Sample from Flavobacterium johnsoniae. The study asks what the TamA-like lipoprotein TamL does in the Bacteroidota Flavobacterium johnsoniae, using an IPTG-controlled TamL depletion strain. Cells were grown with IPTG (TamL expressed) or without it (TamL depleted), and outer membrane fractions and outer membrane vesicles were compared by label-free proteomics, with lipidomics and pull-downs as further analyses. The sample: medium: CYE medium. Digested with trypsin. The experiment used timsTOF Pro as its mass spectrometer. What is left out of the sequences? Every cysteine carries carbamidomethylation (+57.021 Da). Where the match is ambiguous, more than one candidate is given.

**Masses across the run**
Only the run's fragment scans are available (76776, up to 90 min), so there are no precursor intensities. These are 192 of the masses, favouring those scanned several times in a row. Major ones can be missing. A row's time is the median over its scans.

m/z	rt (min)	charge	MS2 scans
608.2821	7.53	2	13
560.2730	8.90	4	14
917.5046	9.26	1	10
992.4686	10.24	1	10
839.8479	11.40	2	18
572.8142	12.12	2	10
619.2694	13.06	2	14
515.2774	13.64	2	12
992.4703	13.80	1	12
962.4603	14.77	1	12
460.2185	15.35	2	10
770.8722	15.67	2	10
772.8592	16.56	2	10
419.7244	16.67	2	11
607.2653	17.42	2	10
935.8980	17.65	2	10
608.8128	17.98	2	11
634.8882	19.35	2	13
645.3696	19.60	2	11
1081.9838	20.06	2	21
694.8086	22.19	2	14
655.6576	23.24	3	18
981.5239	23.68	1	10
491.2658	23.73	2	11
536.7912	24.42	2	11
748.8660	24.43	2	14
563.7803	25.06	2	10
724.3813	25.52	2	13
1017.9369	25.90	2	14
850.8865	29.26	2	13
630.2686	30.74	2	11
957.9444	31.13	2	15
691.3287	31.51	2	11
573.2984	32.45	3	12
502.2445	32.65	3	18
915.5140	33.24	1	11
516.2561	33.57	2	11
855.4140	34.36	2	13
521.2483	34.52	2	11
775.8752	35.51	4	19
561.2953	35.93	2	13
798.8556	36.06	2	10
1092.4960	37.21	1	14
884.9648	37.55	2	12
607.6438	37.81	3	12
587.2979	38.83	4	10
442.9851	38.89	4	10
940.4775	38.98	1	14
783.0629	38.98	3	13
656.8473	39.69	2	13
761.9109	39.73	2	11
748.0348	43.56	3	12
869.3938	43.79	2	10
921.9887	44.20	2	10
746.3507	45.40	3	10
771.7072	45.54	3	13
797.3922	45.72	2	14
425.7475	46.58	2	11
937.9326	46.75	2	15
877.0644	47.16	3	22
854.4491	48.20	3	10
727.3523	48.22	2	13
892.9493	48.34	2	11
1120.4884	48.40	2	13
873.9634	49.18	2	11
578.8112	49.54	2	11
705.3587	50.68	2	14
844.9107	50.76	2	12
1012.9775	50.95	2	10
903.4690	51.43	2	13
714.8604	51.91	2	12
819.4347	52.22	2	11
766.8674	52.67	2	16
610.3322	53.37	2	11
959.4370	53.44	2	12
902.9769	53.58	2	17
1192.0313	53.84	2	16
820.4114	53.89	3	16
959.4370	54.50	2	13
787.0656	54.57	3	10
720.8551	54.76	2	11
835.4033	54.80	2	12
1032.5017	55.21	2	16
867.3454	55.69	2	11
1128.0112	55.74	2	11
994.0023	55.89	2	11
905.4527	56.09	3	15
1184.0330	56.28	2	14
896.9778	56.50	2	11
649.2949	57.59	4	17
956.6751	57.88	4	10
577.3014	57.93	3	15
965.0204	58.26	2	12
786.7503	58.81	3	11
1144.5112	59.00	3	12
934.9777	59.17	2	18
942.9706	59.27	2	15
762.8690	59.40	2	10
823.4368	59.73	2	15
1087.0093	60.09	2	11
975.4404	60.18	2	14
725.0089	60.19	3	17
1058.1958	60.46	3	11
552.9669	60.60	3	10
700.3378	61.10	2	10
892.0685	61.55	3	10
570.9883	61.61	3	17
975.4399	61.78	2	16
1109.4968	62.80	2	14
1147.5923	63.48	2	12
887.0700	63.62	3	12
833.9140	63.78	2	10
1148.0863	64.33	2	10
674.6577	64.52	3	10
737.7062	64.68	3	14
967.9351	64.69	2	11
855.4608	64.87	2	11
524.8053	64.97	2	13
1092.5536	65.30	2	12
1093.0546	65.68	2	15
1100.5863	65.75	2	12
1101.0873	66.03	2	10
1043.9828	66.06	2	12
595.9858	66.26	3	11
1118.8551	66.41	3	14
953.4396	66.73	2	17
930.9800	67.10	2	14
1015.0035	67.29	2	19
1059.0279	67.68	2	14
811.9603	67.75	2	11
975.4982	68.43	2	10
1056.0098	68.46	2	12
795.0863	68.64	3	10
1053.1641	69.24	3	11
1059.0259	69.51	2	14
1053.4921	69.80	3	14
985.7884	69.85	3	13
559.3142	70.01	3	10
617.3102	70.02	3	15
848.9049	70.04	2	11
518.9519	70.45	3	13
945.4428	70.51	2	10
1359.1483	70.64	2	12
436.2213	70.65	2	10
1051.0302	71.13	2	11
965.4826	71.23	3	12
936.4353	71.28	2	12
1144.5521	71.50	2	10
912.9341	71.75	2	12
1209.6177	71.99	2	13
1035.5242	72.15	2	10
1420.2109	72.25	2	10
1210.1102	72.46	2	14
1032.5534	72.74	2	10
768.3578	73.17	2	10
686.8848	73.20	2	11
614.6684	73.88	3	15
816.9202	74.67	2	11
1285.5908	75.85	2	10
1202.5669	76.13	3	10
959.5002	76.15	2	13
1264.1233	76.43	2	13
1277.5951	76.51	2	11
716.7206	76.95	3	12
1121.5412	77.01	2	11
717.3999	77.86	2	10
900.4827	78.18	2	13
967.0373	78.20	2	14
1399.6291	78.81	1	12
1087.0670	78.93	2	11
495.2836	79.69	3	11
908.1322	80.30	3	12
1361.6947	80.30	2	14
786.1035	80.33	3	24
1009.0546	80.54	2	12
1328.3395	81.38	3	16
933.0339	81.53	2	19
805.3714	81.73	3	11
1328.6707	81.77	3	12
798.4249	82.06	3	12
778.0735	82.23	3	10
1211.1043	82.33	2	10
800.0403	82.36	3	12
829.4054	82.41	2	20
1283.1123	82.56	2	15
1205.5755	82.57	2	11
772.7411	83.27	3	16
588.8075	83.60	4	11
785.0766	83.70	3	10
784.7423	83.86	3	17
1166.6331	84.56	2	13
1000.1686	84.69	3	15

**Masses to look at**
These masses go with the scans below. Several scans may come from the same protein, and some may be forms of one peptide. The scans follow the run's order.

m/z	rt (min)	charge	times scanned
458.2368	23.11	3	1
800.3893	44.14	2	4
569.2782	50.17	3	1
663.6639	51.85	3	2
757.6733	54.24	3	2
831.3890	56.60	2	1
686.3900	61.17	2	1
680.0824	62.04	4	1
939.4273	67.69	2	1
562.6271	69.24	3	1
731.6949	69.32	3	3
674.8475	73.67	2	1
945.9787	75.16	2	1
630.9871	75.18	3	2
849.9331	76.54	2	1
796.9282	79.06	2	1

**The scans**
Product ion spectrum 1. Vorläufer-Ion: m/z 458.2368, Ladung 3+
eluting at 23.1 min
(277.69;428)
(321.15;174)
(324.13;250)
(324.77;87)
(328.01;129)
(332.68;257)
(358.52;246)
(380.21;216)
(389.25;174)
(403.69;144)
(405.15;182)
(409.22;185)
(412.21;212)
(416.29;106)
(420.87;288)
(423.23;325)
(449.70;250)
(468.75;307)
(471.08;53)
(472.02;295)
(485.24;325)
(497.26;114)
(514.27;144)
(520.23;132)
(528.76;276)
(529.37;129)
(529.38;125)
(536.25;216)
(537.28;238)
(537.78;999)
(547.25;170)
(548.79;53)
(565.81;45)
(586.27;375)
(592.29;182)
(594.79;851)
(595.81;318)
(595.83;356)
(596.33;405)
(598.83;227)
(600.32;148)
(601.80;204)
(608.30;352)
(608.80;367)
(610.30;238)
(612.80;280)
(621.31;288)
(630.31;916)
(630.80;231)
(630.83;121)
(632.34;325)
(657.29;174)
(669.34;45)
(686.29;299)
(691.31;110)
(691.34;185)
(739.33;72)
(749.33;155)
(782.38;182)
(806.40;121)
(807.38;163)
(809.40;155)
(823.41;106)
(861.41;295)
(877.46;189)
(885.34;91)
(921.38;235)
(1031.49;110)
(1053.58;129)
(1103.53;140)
Candidate: IADHIDRETFR
How sure: high, 99%
Runners-up: none close
Protein: Superfamily II DNA and RNA helicase (SAMN05444388_10423, A0A1M5M293)
Annotation: 630.31 (y10 2+), 594.79 (y9 2+), 586.27 (y9-NH3 2+), 423.23 (y3), 468.75 (y7 2+), 621.31 (y10-H2O 2+), 528.76 (y8-NH3 2+), 324.13 (int. ADH), 358.52 (y8 3+), 537.28 (y8 2+), 412.21 (y6 2+), 691.34 (y5-NH3), 403.69 (y6-NH3 2+), 514.27 (int. IDRE), 823.41 (y6)

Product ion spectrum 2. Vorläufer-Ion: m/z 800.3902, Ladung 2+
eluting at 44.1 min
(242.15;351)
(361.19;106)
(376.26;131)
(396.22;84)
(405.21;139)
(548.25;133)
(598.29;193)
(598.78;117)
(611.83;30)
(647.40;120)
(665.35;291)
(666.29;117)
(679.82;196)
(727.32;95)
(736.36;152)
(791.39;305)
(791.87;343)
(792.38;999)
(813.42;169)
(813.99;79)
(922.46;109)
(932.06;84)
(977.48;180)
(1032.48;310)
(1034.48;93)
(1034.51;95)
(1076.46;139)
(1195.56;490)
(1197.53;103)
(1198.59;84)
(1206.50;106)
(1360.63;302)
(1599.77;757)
Candidate: QIYYGYFSSDTKK
How sure: high, 99%
Runners-up: none close
Protein: Hypothetical lipoprotein (Fjoh_4206, A5FC53)
Annotation: 1599.77 (p), 1195.56 (y10), 242.15 (b2), 791.87 (p-NH3 2+), 1032.48 (y9), 791.39 (p-H2O 2+), 665.35 (y6), 679.82 (y11 2+), 598.29 (y10 2+), 736.36 (y12 2+), 405.21 (b3), 376.26 (y3), 1206.50 (b10-H2O)

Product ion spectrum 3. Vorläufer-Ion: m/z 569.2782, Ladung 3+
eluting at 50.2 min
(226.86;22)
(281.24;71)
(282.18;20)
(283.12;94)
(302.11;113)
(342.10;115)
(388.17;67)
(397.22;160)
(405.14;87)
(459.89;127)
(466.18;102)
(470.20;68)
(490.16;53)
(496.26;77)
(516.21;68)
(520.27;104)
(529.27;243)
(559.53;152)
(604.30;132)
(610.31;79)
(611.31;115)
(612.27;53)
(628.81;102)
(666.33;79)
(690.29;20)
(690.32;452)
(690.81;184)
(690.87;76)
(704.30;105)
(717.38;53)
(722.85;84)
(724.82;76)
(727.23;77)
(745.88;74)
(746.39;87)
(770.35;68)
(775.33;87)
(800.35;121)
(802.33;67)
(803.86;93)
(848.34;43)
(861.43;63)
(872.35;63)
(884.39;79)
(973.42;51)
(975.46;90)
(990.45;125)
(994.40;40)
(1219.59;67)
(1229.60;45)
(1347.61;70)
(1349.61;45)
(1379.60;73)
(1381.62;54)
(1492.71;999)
Candidate: VNICYGGHSIDTEIK
How sure: low, 60%
Runners-up: anything else [low, 40%]
Protein: Superfamily II DNA and RNA helicase (SAMN05444388_10423, A0A1M5M293), if the peptide is right
Annotation: 1492.71 (y13), 690.32 (y12 2+), 610.31 (y11 2+), 1219.59 (y11), 690.29 (b6-NH3)

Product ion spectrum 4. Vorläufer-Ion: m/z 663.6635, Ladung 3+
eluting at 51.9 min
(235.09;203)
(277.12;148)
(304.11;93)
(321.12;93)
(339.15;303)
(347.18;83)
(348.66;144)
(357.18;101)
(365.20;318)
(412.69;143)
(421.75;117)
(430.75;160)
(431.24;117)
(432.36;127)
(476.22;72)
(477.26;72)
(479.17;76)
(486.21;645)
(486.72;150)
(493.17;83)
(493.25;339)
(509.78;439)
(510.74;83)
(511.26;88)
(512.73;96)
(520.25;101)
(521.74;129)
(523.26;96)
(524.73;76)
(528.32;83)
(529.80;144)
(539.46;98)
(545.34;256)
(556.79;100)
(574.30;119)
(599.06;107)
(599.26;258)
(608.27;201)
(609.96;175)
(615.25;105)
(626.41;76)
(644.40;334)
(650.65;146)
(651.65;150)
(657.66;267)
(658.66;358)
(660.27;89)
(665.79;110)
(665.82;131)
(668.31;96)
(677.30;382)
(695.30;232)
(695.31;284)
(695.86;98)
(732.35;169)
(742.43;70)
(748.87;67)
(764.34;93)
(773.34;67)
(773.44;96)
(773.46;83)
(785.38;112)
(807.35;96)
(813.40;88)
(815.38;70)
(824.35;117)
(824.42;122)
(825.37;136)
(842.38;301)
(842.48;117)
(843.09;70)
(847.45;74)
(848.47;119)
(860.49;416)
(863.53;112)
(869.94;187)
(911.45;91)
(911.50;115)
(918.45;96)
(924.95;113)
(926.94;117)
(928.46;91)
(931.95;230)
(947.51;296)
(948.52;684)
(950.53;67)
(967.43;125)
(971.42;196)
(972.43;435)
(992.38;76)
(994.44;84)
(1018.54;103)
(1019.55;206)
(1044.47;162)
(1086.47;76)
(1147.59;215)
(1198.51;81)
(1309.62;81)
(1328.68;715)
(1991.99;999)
Candidate: HNLQDSFEASSEVLREK
How sure: high, 99%
Runners-up: none close
Protein: Gas vesicle protein (Fjoh_1010, A5FL77)
Annotation: 486.21 (b8 2+), 509.78 (y9 2+), 860.49 (y7), 677.30 (b6-H2O), 493.25 (b4), 644.40 (y5), 365.20 (b3), 339.15 (b6-H2O 2+), 842.38 (b7), 947.51 (y8), 695.31 (b6), 657.66 (p-H2O 3+), 545.34 (y4), 1147.59 (y10), 235.09 (b2-NH3), 608.27 (b5), 971.42 (b8), 430.75 (y7 2+), 277.12 (int. FE), 412.69 (b7-H2O 2+), 825.37 (b7-NH3), 521.74 (b9 2+), 574.30 (y10 2+), 421.75 (y7-H2O 2+), 842.48 (y7-H2O), 1018.54 (y9), 512.73 (b9-H2O 2+), 304.11 (int. SSE), 347.18 (b3-H2O), 528.32 (y4-NH3), 773.46 (y6), 1198.51 (b11-H2O), 476.22 (b4-NH3), 748.87 (y13 2+)

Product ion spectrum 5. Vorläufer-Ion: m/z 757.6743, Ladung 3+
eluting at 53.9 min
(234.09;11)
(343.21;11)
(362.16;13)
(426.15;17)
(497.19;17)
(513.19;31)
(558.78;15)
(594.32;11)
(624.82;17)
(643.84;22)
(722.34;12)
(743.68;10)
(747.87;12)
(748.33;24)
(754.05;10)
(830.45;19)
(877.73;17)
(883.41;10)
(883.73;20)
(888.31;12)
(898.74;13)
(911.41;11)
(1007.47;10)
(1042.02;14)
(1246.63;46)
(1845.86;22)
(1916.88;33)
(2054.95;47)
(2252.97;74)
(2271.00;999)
Candidate: CGHAAMMEHPQEFNEILEK
How sure: fairly high, 90%
Runners-up: none close
Protein: Pimeloyl-ACP methyl ester carboxylesterase (SAMN05444388_10199, A0A1M5FTS3)
Annotation: 2271.00 (p), 1246.63 (y10), 1916.88 (y16), 513.19 (b9 2+), 1845.86 (y15), 497.19 (b5), 426.15 (b4), 747.87 (y12-H2O 2+), 888.31 (b8)

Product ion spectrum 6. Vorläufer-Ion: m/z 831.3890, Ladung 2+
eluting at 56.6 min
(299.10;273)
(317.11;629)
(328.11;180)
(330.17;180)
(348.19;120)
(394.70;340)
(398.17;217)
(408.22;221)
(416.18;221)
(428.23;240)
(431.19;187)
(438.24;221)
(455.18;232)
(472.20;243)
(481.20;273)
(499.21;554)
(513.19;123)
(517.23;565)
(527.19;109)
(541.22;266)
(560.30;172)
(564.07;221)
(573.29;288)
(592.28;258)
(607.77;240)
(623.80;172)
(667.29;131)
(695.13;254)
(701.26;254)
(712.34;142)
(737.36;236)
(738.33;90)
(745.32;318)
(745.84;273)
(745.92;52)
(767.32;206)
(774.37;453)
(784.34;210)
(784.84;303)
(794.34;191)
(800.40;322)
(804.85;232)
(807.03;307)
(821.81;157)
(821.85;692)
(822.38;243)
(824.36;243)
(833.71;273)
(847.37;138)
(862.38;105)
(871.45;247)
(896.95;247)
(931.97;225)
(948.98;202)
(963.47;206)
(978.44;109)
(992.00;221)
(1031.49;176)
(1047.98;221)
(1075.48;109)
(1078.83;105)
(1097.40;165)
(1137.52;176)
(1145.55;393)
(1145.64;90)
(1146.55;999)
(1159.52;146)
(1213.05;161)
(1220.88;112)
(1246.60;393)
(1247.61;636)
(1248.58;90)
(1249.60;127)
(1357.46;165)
Candidate: NDSVTPPNVAEEFDK
How sure: fairly high, 90%
Runners-up: none close
Protein: Pimeloyl-ACP methyl ester carboxylesterase (SAMN05444388_10199, A0A1M5FTS3)
Annotation: 317.11 (b3), 517.23 (b5), 499.21 (b5-H2O), 774.37 (y14 2+), 1145.55 (y10), 1246.60 (y11), 573.29 (y10 2+), 299.10 (b3-H2O), 822.38 (p-H2O 2+), 408.22 (int. PPNV), 416.18 (b4), 398.17 (b4-H2O), 1031.49 (y9-NH3), 623.80 (y11 2+), 667.29 (y5), 978.44 (b10-NH3), 738.33 (y6)

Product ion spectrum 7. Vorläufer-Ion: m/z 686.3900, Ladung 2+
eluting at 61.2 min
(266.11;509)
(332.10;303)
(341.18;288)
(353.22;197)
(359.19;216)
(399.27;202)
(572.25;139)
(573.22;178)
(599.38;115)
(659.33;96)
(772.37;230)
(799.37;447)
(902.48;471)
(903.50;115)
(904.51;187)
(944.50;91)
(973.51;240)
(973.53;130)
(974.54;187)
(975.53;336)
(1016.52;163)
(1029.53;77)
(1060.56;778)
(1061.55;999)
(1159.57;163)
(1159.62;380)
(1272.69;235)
Candidate: VLVSATSDIEIPK
How sure: high, 99%
Runners-up: none close
Protein: Superfamily II DNA and RNA helicase (SAMN05444388_10423, A0A1M5M293)
Annotation: 1061.55 (y10 isotope), 1060.56 (y10), 902.48 (y8), 1159.62 (y11), 973.51 (y9), 1272.69 (y12), 399.27 (b4), 599.38 (y5)

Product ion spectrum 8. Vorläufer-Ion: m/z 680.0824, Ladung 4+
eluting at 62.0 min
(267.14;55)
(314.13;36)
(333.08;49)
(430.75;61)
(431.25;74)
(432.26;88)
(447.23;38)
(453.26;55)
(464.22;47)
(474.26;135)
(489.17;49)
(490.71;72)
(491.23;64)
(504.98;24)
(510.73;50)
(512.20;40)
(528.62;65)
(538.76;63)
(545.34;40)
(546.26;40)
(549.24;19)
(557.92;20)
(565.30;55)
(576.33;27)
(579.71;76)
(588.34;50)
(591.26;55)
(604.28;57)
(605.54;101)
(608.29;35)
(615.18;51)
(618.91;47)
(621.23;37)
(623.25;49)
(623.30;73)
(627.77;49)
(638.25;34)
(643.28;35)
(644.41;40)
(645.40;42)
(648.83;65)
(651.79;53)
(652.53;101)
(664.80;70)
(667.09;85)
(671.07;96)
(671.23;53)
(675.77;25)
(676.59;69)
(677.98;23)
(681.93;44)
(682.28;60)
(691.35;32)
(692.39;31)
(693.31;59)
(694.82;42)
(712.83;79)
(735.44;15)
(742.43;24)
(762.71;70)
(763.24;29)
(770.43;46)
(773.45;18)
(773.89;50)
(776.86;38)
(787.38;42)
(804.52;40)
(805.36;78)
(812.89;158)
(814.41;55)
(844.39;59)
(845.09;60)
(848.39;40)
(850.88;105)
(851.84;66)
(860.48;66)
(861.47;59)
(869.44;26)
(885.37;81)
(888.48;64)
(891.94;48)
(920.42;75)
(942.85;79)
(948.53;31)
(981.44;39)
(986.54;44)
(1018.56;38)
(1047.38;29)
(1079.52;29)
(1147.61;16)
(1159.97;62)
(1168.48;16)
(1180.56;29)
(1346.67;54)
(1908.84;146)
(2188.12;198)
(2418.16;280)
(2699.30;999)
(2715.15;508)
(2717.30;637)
Compared with scan 4, this peptide measures about 728.33 Da heavier. The peaks in common include scan 4's y4, y5, y6, y7, y7 2+, y9 and y10.
Candidate: EGIDDAKHNLQDSFEASSEVLREK
How sure: high, 99%
Runners-up: none close
Protein: Gas vesicle protein (Fjoh_1010, A5FL77)
Annotation: 2717.30 (p), 2418.16 (y21), 2188.12 (y19), 812.89 (y14 2+), 474.26 (y8 2+), 432.26 (y3), 920.42 (b17-H2O 2+), 860.48 (y7), 430.75 (y7 2+), 565.30 (y10-H2O 2+), 512.20 (b5-H2O), 545.34 (y4), 644.41 (y5), 848.39 (b8-H2O), 776.86 (b14-H2O 2+), 1018.56 (y9), 691.35 (y12 2+), 869.44 (y15 2+), 773.45 (y6), 1147.61 (y10)

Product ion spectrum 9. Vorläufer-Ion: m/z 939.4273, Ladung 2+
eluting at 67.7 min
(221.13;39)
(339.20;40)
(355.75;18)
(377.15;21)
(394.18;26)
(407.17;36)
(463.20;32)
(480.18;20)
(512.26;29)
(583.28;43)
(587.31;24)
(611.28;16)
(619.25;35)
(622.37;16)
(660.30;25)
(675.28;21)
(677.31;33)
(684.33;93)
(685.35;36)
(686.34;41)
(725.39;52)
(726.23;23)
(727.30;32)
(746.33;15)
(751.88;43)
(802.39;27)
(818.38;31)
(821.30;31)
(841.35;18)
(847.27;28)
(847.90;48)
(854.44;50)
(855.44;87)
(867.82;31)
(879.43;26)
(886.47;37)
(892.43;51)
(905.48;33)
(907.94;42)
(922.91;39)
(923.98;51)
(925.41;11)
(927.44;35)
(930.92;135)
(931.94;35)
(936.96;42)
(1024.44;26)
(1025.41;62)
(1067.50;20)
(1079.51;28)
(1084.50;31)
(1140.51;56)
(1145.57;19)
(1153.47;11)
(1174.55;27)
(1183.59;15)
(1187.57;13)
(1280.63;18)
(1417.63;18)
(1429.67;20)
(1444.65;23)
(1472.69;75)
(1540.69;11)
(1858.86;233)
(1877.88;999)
Candidate: NAGYGPDYWGLTASYSR
How sure: fairly high, 90%
Runners-up: none close
Protein: Hypothetical lipoprotein (Fjoh_3523, A5FE34)
Annotation: 930.92 (p-NH3 2+), 684.33 (y6), 1472.69 (y13), 854.44 (y8), 583.28 (y5), 463.20 (b5), 821.30 (b8-NH3), 818.38 (y14 2+), 675.28 (b7)

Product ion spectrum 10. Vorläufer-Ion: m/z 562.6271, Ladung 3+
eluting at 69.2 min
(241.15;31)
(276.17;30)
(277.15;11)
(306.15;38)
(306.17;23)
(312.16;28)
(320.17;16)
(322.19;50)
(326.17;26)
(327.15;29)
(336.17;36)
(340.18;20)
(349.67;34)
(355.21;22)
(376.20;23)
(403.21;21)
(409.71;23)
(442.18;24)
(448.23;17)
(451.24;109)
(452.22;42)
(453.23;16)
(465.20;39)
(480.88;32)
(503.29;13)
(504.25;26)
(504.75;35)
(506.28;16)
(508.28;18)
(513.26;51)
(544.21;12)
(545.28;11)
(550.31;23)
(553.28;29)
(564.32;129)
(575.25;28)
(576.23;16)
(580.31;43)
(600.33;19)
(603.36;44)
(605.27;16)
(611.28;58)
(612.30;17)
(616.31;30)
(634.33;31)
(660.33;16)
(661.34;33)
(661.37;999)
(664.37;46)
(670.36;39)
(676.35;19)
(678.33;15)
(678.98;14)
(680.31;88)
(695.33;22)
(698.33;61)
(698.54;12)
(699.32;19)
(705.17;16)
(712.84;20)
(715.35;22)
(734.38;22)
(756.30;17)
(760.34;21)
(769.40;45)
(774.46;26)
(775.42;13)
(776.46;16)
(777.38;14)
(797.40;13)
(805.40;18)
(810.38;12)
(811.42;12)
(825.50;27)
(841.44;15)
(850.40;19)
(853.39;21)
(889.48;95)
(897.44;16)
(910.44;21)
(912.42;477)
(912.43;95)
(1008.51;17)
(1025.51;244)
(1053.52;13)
Candidate: YRQYSVDLPIEFR
How sure: high, 99%
Runners-up: none close
Protein: Outer membrane protein beta-barrel domain-containing protein (SAMN05444388_101630, A0A1M6QHY4)
Annotation: 661.37 (y5), 912.42 (b7), 1025.51 (b8), 564.32 (y4), 451.24 (y3), 889.48 (y7), 680.31 (b5-H2O), 698.33 (b5), 513.26 (b8 2+), 322.19 (y2), 769.40 (a6), 465.20 (int. YSVD), 306.15 (b4 2+), 504.75 (b8-NH3 2+), 349.67 (b5 2+), 553.28 (b9-NH3 2+), 504.25 (b8-H2O 2+), 774.46 (y6), 508.28 (y12 3+), 448.23 (b3), 320.17 (b2), 797.40 (b6)

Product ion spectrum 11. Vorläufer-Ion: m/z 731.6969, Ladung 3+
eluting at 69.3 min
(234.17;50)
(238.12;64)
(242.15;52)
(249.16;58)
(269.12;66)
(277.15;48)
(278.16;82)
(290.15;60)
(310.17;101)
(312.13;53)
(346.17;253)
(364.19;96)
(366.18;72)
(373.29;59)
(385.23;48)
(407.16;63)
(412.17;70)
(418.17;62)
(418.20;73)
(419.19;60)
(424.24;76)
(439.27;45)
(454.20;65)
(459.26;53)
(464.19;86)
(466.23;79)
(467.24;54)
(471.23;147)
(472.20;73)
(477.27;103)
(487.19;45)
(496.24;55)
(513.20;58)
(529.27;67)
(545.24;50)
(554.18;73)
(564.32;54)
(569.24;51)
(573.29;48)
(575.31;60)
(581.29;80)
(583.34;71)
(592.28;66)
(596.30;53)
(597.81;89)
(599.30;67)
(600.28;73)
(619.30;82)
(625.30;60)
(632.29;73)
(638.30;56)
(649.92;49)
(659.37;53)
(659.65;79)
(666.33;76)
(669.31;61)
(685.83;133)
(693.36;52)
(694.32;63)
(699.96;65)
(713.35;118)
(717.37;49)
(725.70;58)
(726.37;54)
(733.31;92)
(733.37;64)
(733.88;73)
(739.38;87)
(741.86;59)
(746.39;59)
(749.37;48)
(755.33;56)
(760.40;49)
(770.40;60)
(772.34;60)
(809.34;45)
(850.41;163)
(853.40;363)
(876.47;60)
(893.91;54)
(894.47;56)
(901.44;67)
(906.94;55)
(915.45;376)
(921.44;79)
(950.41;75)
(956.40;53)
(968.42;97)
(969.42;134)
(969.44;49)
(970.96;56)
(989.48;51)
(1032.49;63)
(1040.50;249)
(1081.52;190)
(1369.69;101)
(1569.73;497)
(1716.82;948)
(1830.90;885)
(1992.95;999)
Candidate: LSYLFSNSSILDDGENKYK
How sure: high, 99%
Runners-up: none close
Protein: Outer membrane protein beta-barrel domain-containing protein (SAMN05444388_101630, A0A1M6QHY4)
Annotation: 1992.95 (y17), 1716.82 (y15), 1569.73 (y14), 915.45 (y16 2+), 853.40 (y7), 346.17 (b3-H2O), 1040.50 (y18 2+), 1081.52 (y9), 850.41 (y15-NH3 2+), 477.27 (b4), 968.42 (y8), 364.19 (b3), 597.81 (y10 2+), 950.41 (y8-H2O), 418.20 (y7-H2O 2+), 741.86 (y13 2+), 249.16 (int. YL-CO), 725.70 (p-H2O 3+), 906.94 (y16-NH3 2+), 459.26 (b4-H2O), 693.36 (b6-H2O), 277.15 (int. YL)

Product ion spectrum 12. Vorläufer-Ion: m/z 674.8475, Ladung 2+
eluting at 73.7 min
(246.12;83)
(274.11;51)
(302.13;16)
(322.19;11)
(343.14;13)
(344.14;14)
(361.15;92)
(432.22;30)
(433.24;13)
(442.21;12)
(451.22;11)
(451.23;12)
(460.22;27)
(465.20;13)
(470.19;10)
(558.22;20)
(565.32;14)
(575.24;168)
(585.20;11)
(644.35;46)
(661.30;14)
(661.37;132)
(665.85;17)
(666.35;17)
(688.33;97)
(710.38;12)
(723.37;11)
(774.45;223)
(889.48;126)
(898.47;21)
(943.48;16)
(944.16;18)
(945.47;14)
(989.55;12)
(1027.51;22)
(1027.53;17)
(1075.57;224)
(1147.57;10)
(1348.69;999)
Candidate: unknown

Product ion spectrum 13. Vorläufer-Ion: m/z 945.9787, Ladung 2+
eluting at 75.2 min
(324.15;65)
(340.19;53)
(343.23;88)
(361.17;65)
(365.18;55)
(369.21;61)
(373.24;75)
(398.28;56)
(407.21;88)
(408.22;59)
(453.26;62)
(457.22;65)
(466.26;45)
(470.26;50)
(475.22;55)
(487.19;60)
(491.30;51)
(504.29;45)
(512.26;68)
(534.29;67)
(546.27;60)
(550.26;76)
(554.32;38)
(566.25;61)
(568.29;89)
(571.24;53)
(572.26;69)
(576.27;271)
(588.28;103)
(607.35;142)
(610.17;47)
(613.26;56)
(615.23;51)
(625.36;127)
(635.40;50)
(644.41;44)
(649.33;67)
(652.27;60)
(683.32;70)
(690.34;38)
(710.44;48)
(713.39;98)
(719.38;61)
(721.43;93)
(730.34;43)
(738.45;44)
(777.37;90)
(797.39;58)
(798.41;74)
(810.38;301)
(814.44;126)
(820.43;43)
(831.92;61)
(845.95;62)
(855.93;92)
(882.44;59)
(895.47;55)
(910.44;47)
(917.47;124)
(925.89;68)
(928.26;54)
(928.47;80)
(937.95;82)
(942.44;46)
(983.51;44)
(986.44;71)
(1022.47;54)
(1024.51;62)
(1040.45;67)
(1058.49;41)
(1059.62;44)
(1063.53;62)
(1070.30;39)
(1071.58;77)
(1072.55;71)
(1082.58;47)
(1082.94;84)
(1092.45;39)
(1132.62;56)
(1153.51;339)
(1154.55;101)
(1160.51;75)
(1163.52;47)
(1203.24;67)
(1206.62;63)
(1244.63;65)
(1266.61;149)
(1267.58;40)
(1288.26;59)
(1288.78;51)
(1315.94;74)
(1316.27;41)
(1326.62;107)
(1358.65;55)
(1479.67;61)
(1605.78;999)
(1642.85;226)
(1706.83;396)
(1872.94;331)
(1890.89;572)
Candidate: IATPELIDEVYATANDR
How sure: high, 99%
Runners-up: none close
Protein: Pimeloyl-ACP methyl ester carboxylesterase (SAMN05444388_10199, A0A1M5FTS3)
Annotation: 1605.78 (y14), 1706.83 (y15), 1153.51 (y10), 810.38 (y7), 576.27 (y5), 1266.61 (y11), 607.35 (b6-H2O), 625.36 (b6), 512.26 (b5), 1244.63 (b11), 475.22 (y4), 340.19 (int. PEL), 710.44 (a7), 738.45 (b7), 690.34 (y12 2+)

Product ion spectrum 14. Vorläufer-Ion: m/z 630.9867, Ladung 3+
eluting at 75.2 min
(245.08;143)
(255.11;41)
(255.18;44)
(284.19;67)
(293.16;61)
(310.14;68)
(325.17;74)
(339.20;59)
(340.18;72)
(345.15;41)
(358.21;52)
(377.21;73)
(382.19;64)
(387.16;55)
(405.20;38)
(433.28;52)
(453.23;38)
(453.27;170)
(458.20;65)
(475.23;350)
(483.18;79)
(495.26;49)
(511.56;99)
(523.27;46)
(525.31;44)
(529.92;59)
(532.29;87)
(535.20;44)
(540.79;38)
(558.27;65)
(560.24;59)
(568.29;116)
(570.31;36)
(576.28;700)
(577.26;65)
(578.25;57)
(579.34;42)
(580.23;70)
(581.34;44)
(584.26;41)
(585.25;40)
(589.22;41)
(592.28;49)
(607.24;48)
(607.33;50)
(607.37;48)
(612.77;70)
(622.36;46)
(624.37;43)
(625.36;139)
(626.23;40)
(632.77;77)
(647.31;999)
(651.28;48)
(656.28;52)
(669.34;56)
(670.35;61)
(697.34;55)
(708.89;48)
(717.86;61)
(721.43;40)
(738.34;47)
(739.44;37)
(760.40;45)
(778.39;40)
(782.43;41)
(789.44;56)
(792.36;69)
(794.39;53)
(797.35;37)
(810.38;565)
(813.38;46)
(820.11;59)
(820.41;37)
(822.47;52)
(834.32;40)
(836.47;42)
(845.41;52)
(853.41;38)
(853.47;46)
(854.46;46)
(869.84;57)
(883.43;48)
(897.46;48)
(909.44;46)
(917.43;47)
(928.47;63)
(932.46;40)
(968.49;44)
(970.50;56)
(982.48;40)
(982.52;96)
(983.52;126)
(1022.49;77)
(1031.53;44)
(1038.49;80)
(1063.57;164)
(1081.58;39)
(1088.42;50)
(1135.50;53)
Same neutral mass as scan 13, in a different charge state and at about the same time. Recurring here: that scan's b6, y4, y5 and y7.
Candidate: IATPELIDEVYATANDR
How sure: high, 99%
Runners-up: none close
Protein: Pimeloyl-ACP methyl ester carboxylesterase (SAMN05444388_10199, A0A1M5FTS3)
Annotation: 647.31 (y6), 576.28 (y5), 810.38 (y7), 475.23 (y4), 453.27 (int. PELI), 1063.57 (b10-H2O), 245.08 (int. DE), 625.36 (b6), 982.52 (b9), 1038.49 (y9), 792.36 (y7-H2O), 458.20 (y4-NH3), 577.26 (y10 2+), 558.27 (y5-H2O), 387.16 (y3-NH3), 794.39 (y14-H2O 2+), 1135.50 (y10-H2O), 845.41 (y15-NH3 2+), 853.47 (b8), 909.44 (y8), 1081.58 (b10)

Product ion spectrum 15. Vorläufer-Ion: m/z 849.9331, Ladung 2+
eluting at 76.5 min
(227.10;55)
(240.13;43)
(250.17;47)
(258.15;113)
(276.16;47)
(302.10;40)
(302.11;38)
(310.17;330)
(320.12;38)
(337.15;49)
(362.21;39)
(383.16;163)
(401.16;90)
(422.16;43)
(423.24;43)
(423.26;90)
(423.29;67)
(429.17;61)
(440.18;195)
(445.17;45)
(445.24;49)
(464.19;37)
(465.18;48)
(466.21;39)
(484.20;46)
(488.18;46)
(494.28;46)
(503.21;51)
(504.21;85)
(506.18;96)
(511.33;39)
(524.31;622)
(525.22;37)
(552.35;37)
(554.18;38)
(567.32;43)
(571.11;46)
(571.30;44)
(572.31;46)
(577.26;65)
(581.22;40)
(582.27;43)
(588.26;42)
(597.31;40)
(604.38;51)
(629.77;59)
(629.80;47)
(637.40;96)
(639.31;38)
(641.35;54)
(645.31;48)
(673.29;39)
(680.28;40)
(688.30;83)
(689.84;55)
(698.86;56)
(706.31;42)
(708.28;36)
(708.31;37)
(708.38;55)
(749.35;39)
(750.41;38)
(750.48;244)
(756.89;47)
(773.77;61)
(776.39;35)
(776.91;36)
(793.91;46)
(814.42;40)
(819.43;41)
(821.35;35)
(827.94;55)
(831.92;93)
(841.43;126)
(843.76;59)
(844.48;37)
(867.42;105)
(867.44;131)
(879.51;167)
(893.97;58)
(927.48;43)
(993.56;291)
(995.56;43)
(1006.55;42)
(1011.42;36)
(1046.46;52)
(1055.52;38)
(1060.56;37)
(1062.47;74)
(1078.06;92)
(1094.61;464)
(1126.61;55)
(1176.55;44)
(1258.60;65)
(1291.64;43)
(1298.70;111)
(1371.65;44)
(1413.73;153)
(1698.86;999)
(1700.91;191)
Candidate: EGVDGFTNEIITLYK
How sure: high, 99%
Runners-up: none close
Protein: Thioredoxin-like (SAMN05444388_1257, A0A1M5W811)
Annotation: 1698.86 (p), 524.31 (y4), 1094.61 (y9), 310.17 (y2), 993.56 (y8), 750.48 (y6), 440.18 (b5-H2O), 879.51 (y7), 383.16 (b4-H2O), 1413.73 (y12), 841.43 (p-NH3 2+), 258.15 (a3), 1298.70 (y11), 637.40 (y5), 401.16 (b4), 423.26 (y3), 688.30 (b7-H2O), 1062.47 (b10), 1258.60 (b12-H2O), 698.86 (y12-NH3 2+), 641.35 (y11-NH3 2+), 756.89 (y13 2+), 706.31 (b7), 776.91 (y14-NH3 2+)

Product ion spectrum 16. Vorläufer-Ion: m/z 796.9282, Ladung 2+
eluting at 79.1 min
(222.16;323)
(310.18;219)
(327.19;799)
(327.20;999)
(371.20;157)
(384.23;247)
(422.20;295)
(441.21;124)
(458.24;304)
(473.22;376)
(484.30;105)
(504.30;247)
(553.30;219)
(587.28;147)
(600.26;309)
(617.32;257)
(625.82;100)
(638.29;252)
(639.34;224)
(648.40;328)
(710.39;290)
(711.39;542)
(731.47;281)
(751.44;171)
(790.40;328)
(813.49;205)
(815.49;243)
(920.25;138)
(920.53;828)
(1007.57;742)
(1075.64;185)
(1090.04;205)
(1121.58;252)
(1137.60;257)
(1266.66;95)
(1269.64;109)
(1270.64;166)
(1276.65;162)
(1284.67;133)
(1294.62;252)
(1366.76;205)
Candidate: NLVMQSPIAMTIFK
How sure: fairly high, 90%
Runners-up: none close
Protein: histidine kinase (SAMN05444388_104224, A0A1M5MM43)
Annotation: 327.20 (b3), 920.53 (y8), 1007.57 (y9), 458.24 (b4), 710.39 (y6), 639.34 (y5), 310.18 (b3-NH3), 441.21 (b4-NH3), 1266.66 (y11)

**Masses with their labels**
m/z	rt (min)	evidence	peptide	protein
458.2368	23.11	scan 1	IADHIDRETFR	Superfamily II DNA and RNA helicase (A0A1M5M293)
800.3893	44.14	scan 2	QIYYGYFSSDTKK	Hypothetical lipoprotein (A5FC53)
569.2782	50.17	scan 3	VNICYGGHSIDTEIK (uncertain)	Superfamily II DNA and RNA helicase (A0A1M5M293), if the peptide is right
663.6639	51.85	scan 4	HNLQDSFEASSEVLREK	Gas vesicle protein (A5FL77)
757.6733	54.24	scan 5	CGHAAMMEHPQEFNEILEK	Pimeloyl-ACP methyl ester carboxylesterase (A0A1M5FTS3)
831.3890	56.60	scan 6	NDSVTPPNVAEEFDK	Pimeloyl-ACP methyl ester carboxylesterase (A0A1M5FTS3)
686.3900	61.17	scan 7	VLVSATSDIEIPK	Superfamily II DNA and RNA helicase (A0A1M5M293)
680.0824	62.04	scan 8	EGIDDAKHNLQDSFEASSEVLREK	Gas vesicle protein (A5FL77)
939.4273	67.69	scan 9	NAGYGPDYWGLTASYSR	Hypothetical lipoprotein (A5FE34)
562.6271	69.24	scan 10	YRQYSVDLPIEFR	Outer membrane protein beta-barrel domain-containing protein (A0A1M6QHY4)
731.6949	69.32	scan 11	LSYLFSNSSILDDGENKYK	Outer membrane protein beta-barrel domain-containing protein (A0A1M6QHY4)
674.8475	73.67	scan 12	unlabelled	-
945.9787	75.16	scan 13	IATPELIDEVYATANDR	Pimeloyl-ACP methyl ester carboxylesterase (A0A1M5FTS3)
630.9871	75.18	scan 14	IATPELIDEVYATANDR	Pimeloyl-ACP methyl ester carboxylesterase (A0A1M5FTS3)
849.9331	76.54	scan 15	EGVDGFTNEIITLYK	Thioredoxin-like (A0A1M5W811)
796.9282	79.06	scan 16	NLVMQSPIAMTIFK	histidine kinase (A0A1M5MM43)

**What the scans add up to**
- Scans 1 and 7: 2 peptides of Superfamily II DNA and RNA helicase (SAMN05444388_10423, A0A1M5M293). These scans cover residues 123-133 and 171-183 of its 453 residues. Scan 3 may belong here too.
- Scans 4 and 8: 2 peptides of Gas vesicle protein (Fjoh_1010, A5FL77). These scans cover residues 39-62 of its 108 residues.
- Scans 5, 6, 13 and 14: 3 peptides of Pimeloyl-ACP methyl ester carboxylesterase (SAMN05444388_10199, A0A1M5FTS3). These scans cover residues 150-166, 202-216 and 229-247 of its 254 residues.
- Scans 10 and 11: 2 peptides of Outer membrane protein beta-barrel domain-containing protein (SAMN05444388_101630, A0A1M6QHY4). These scans cover residues 124-136 and 156-174 of its 235 residues.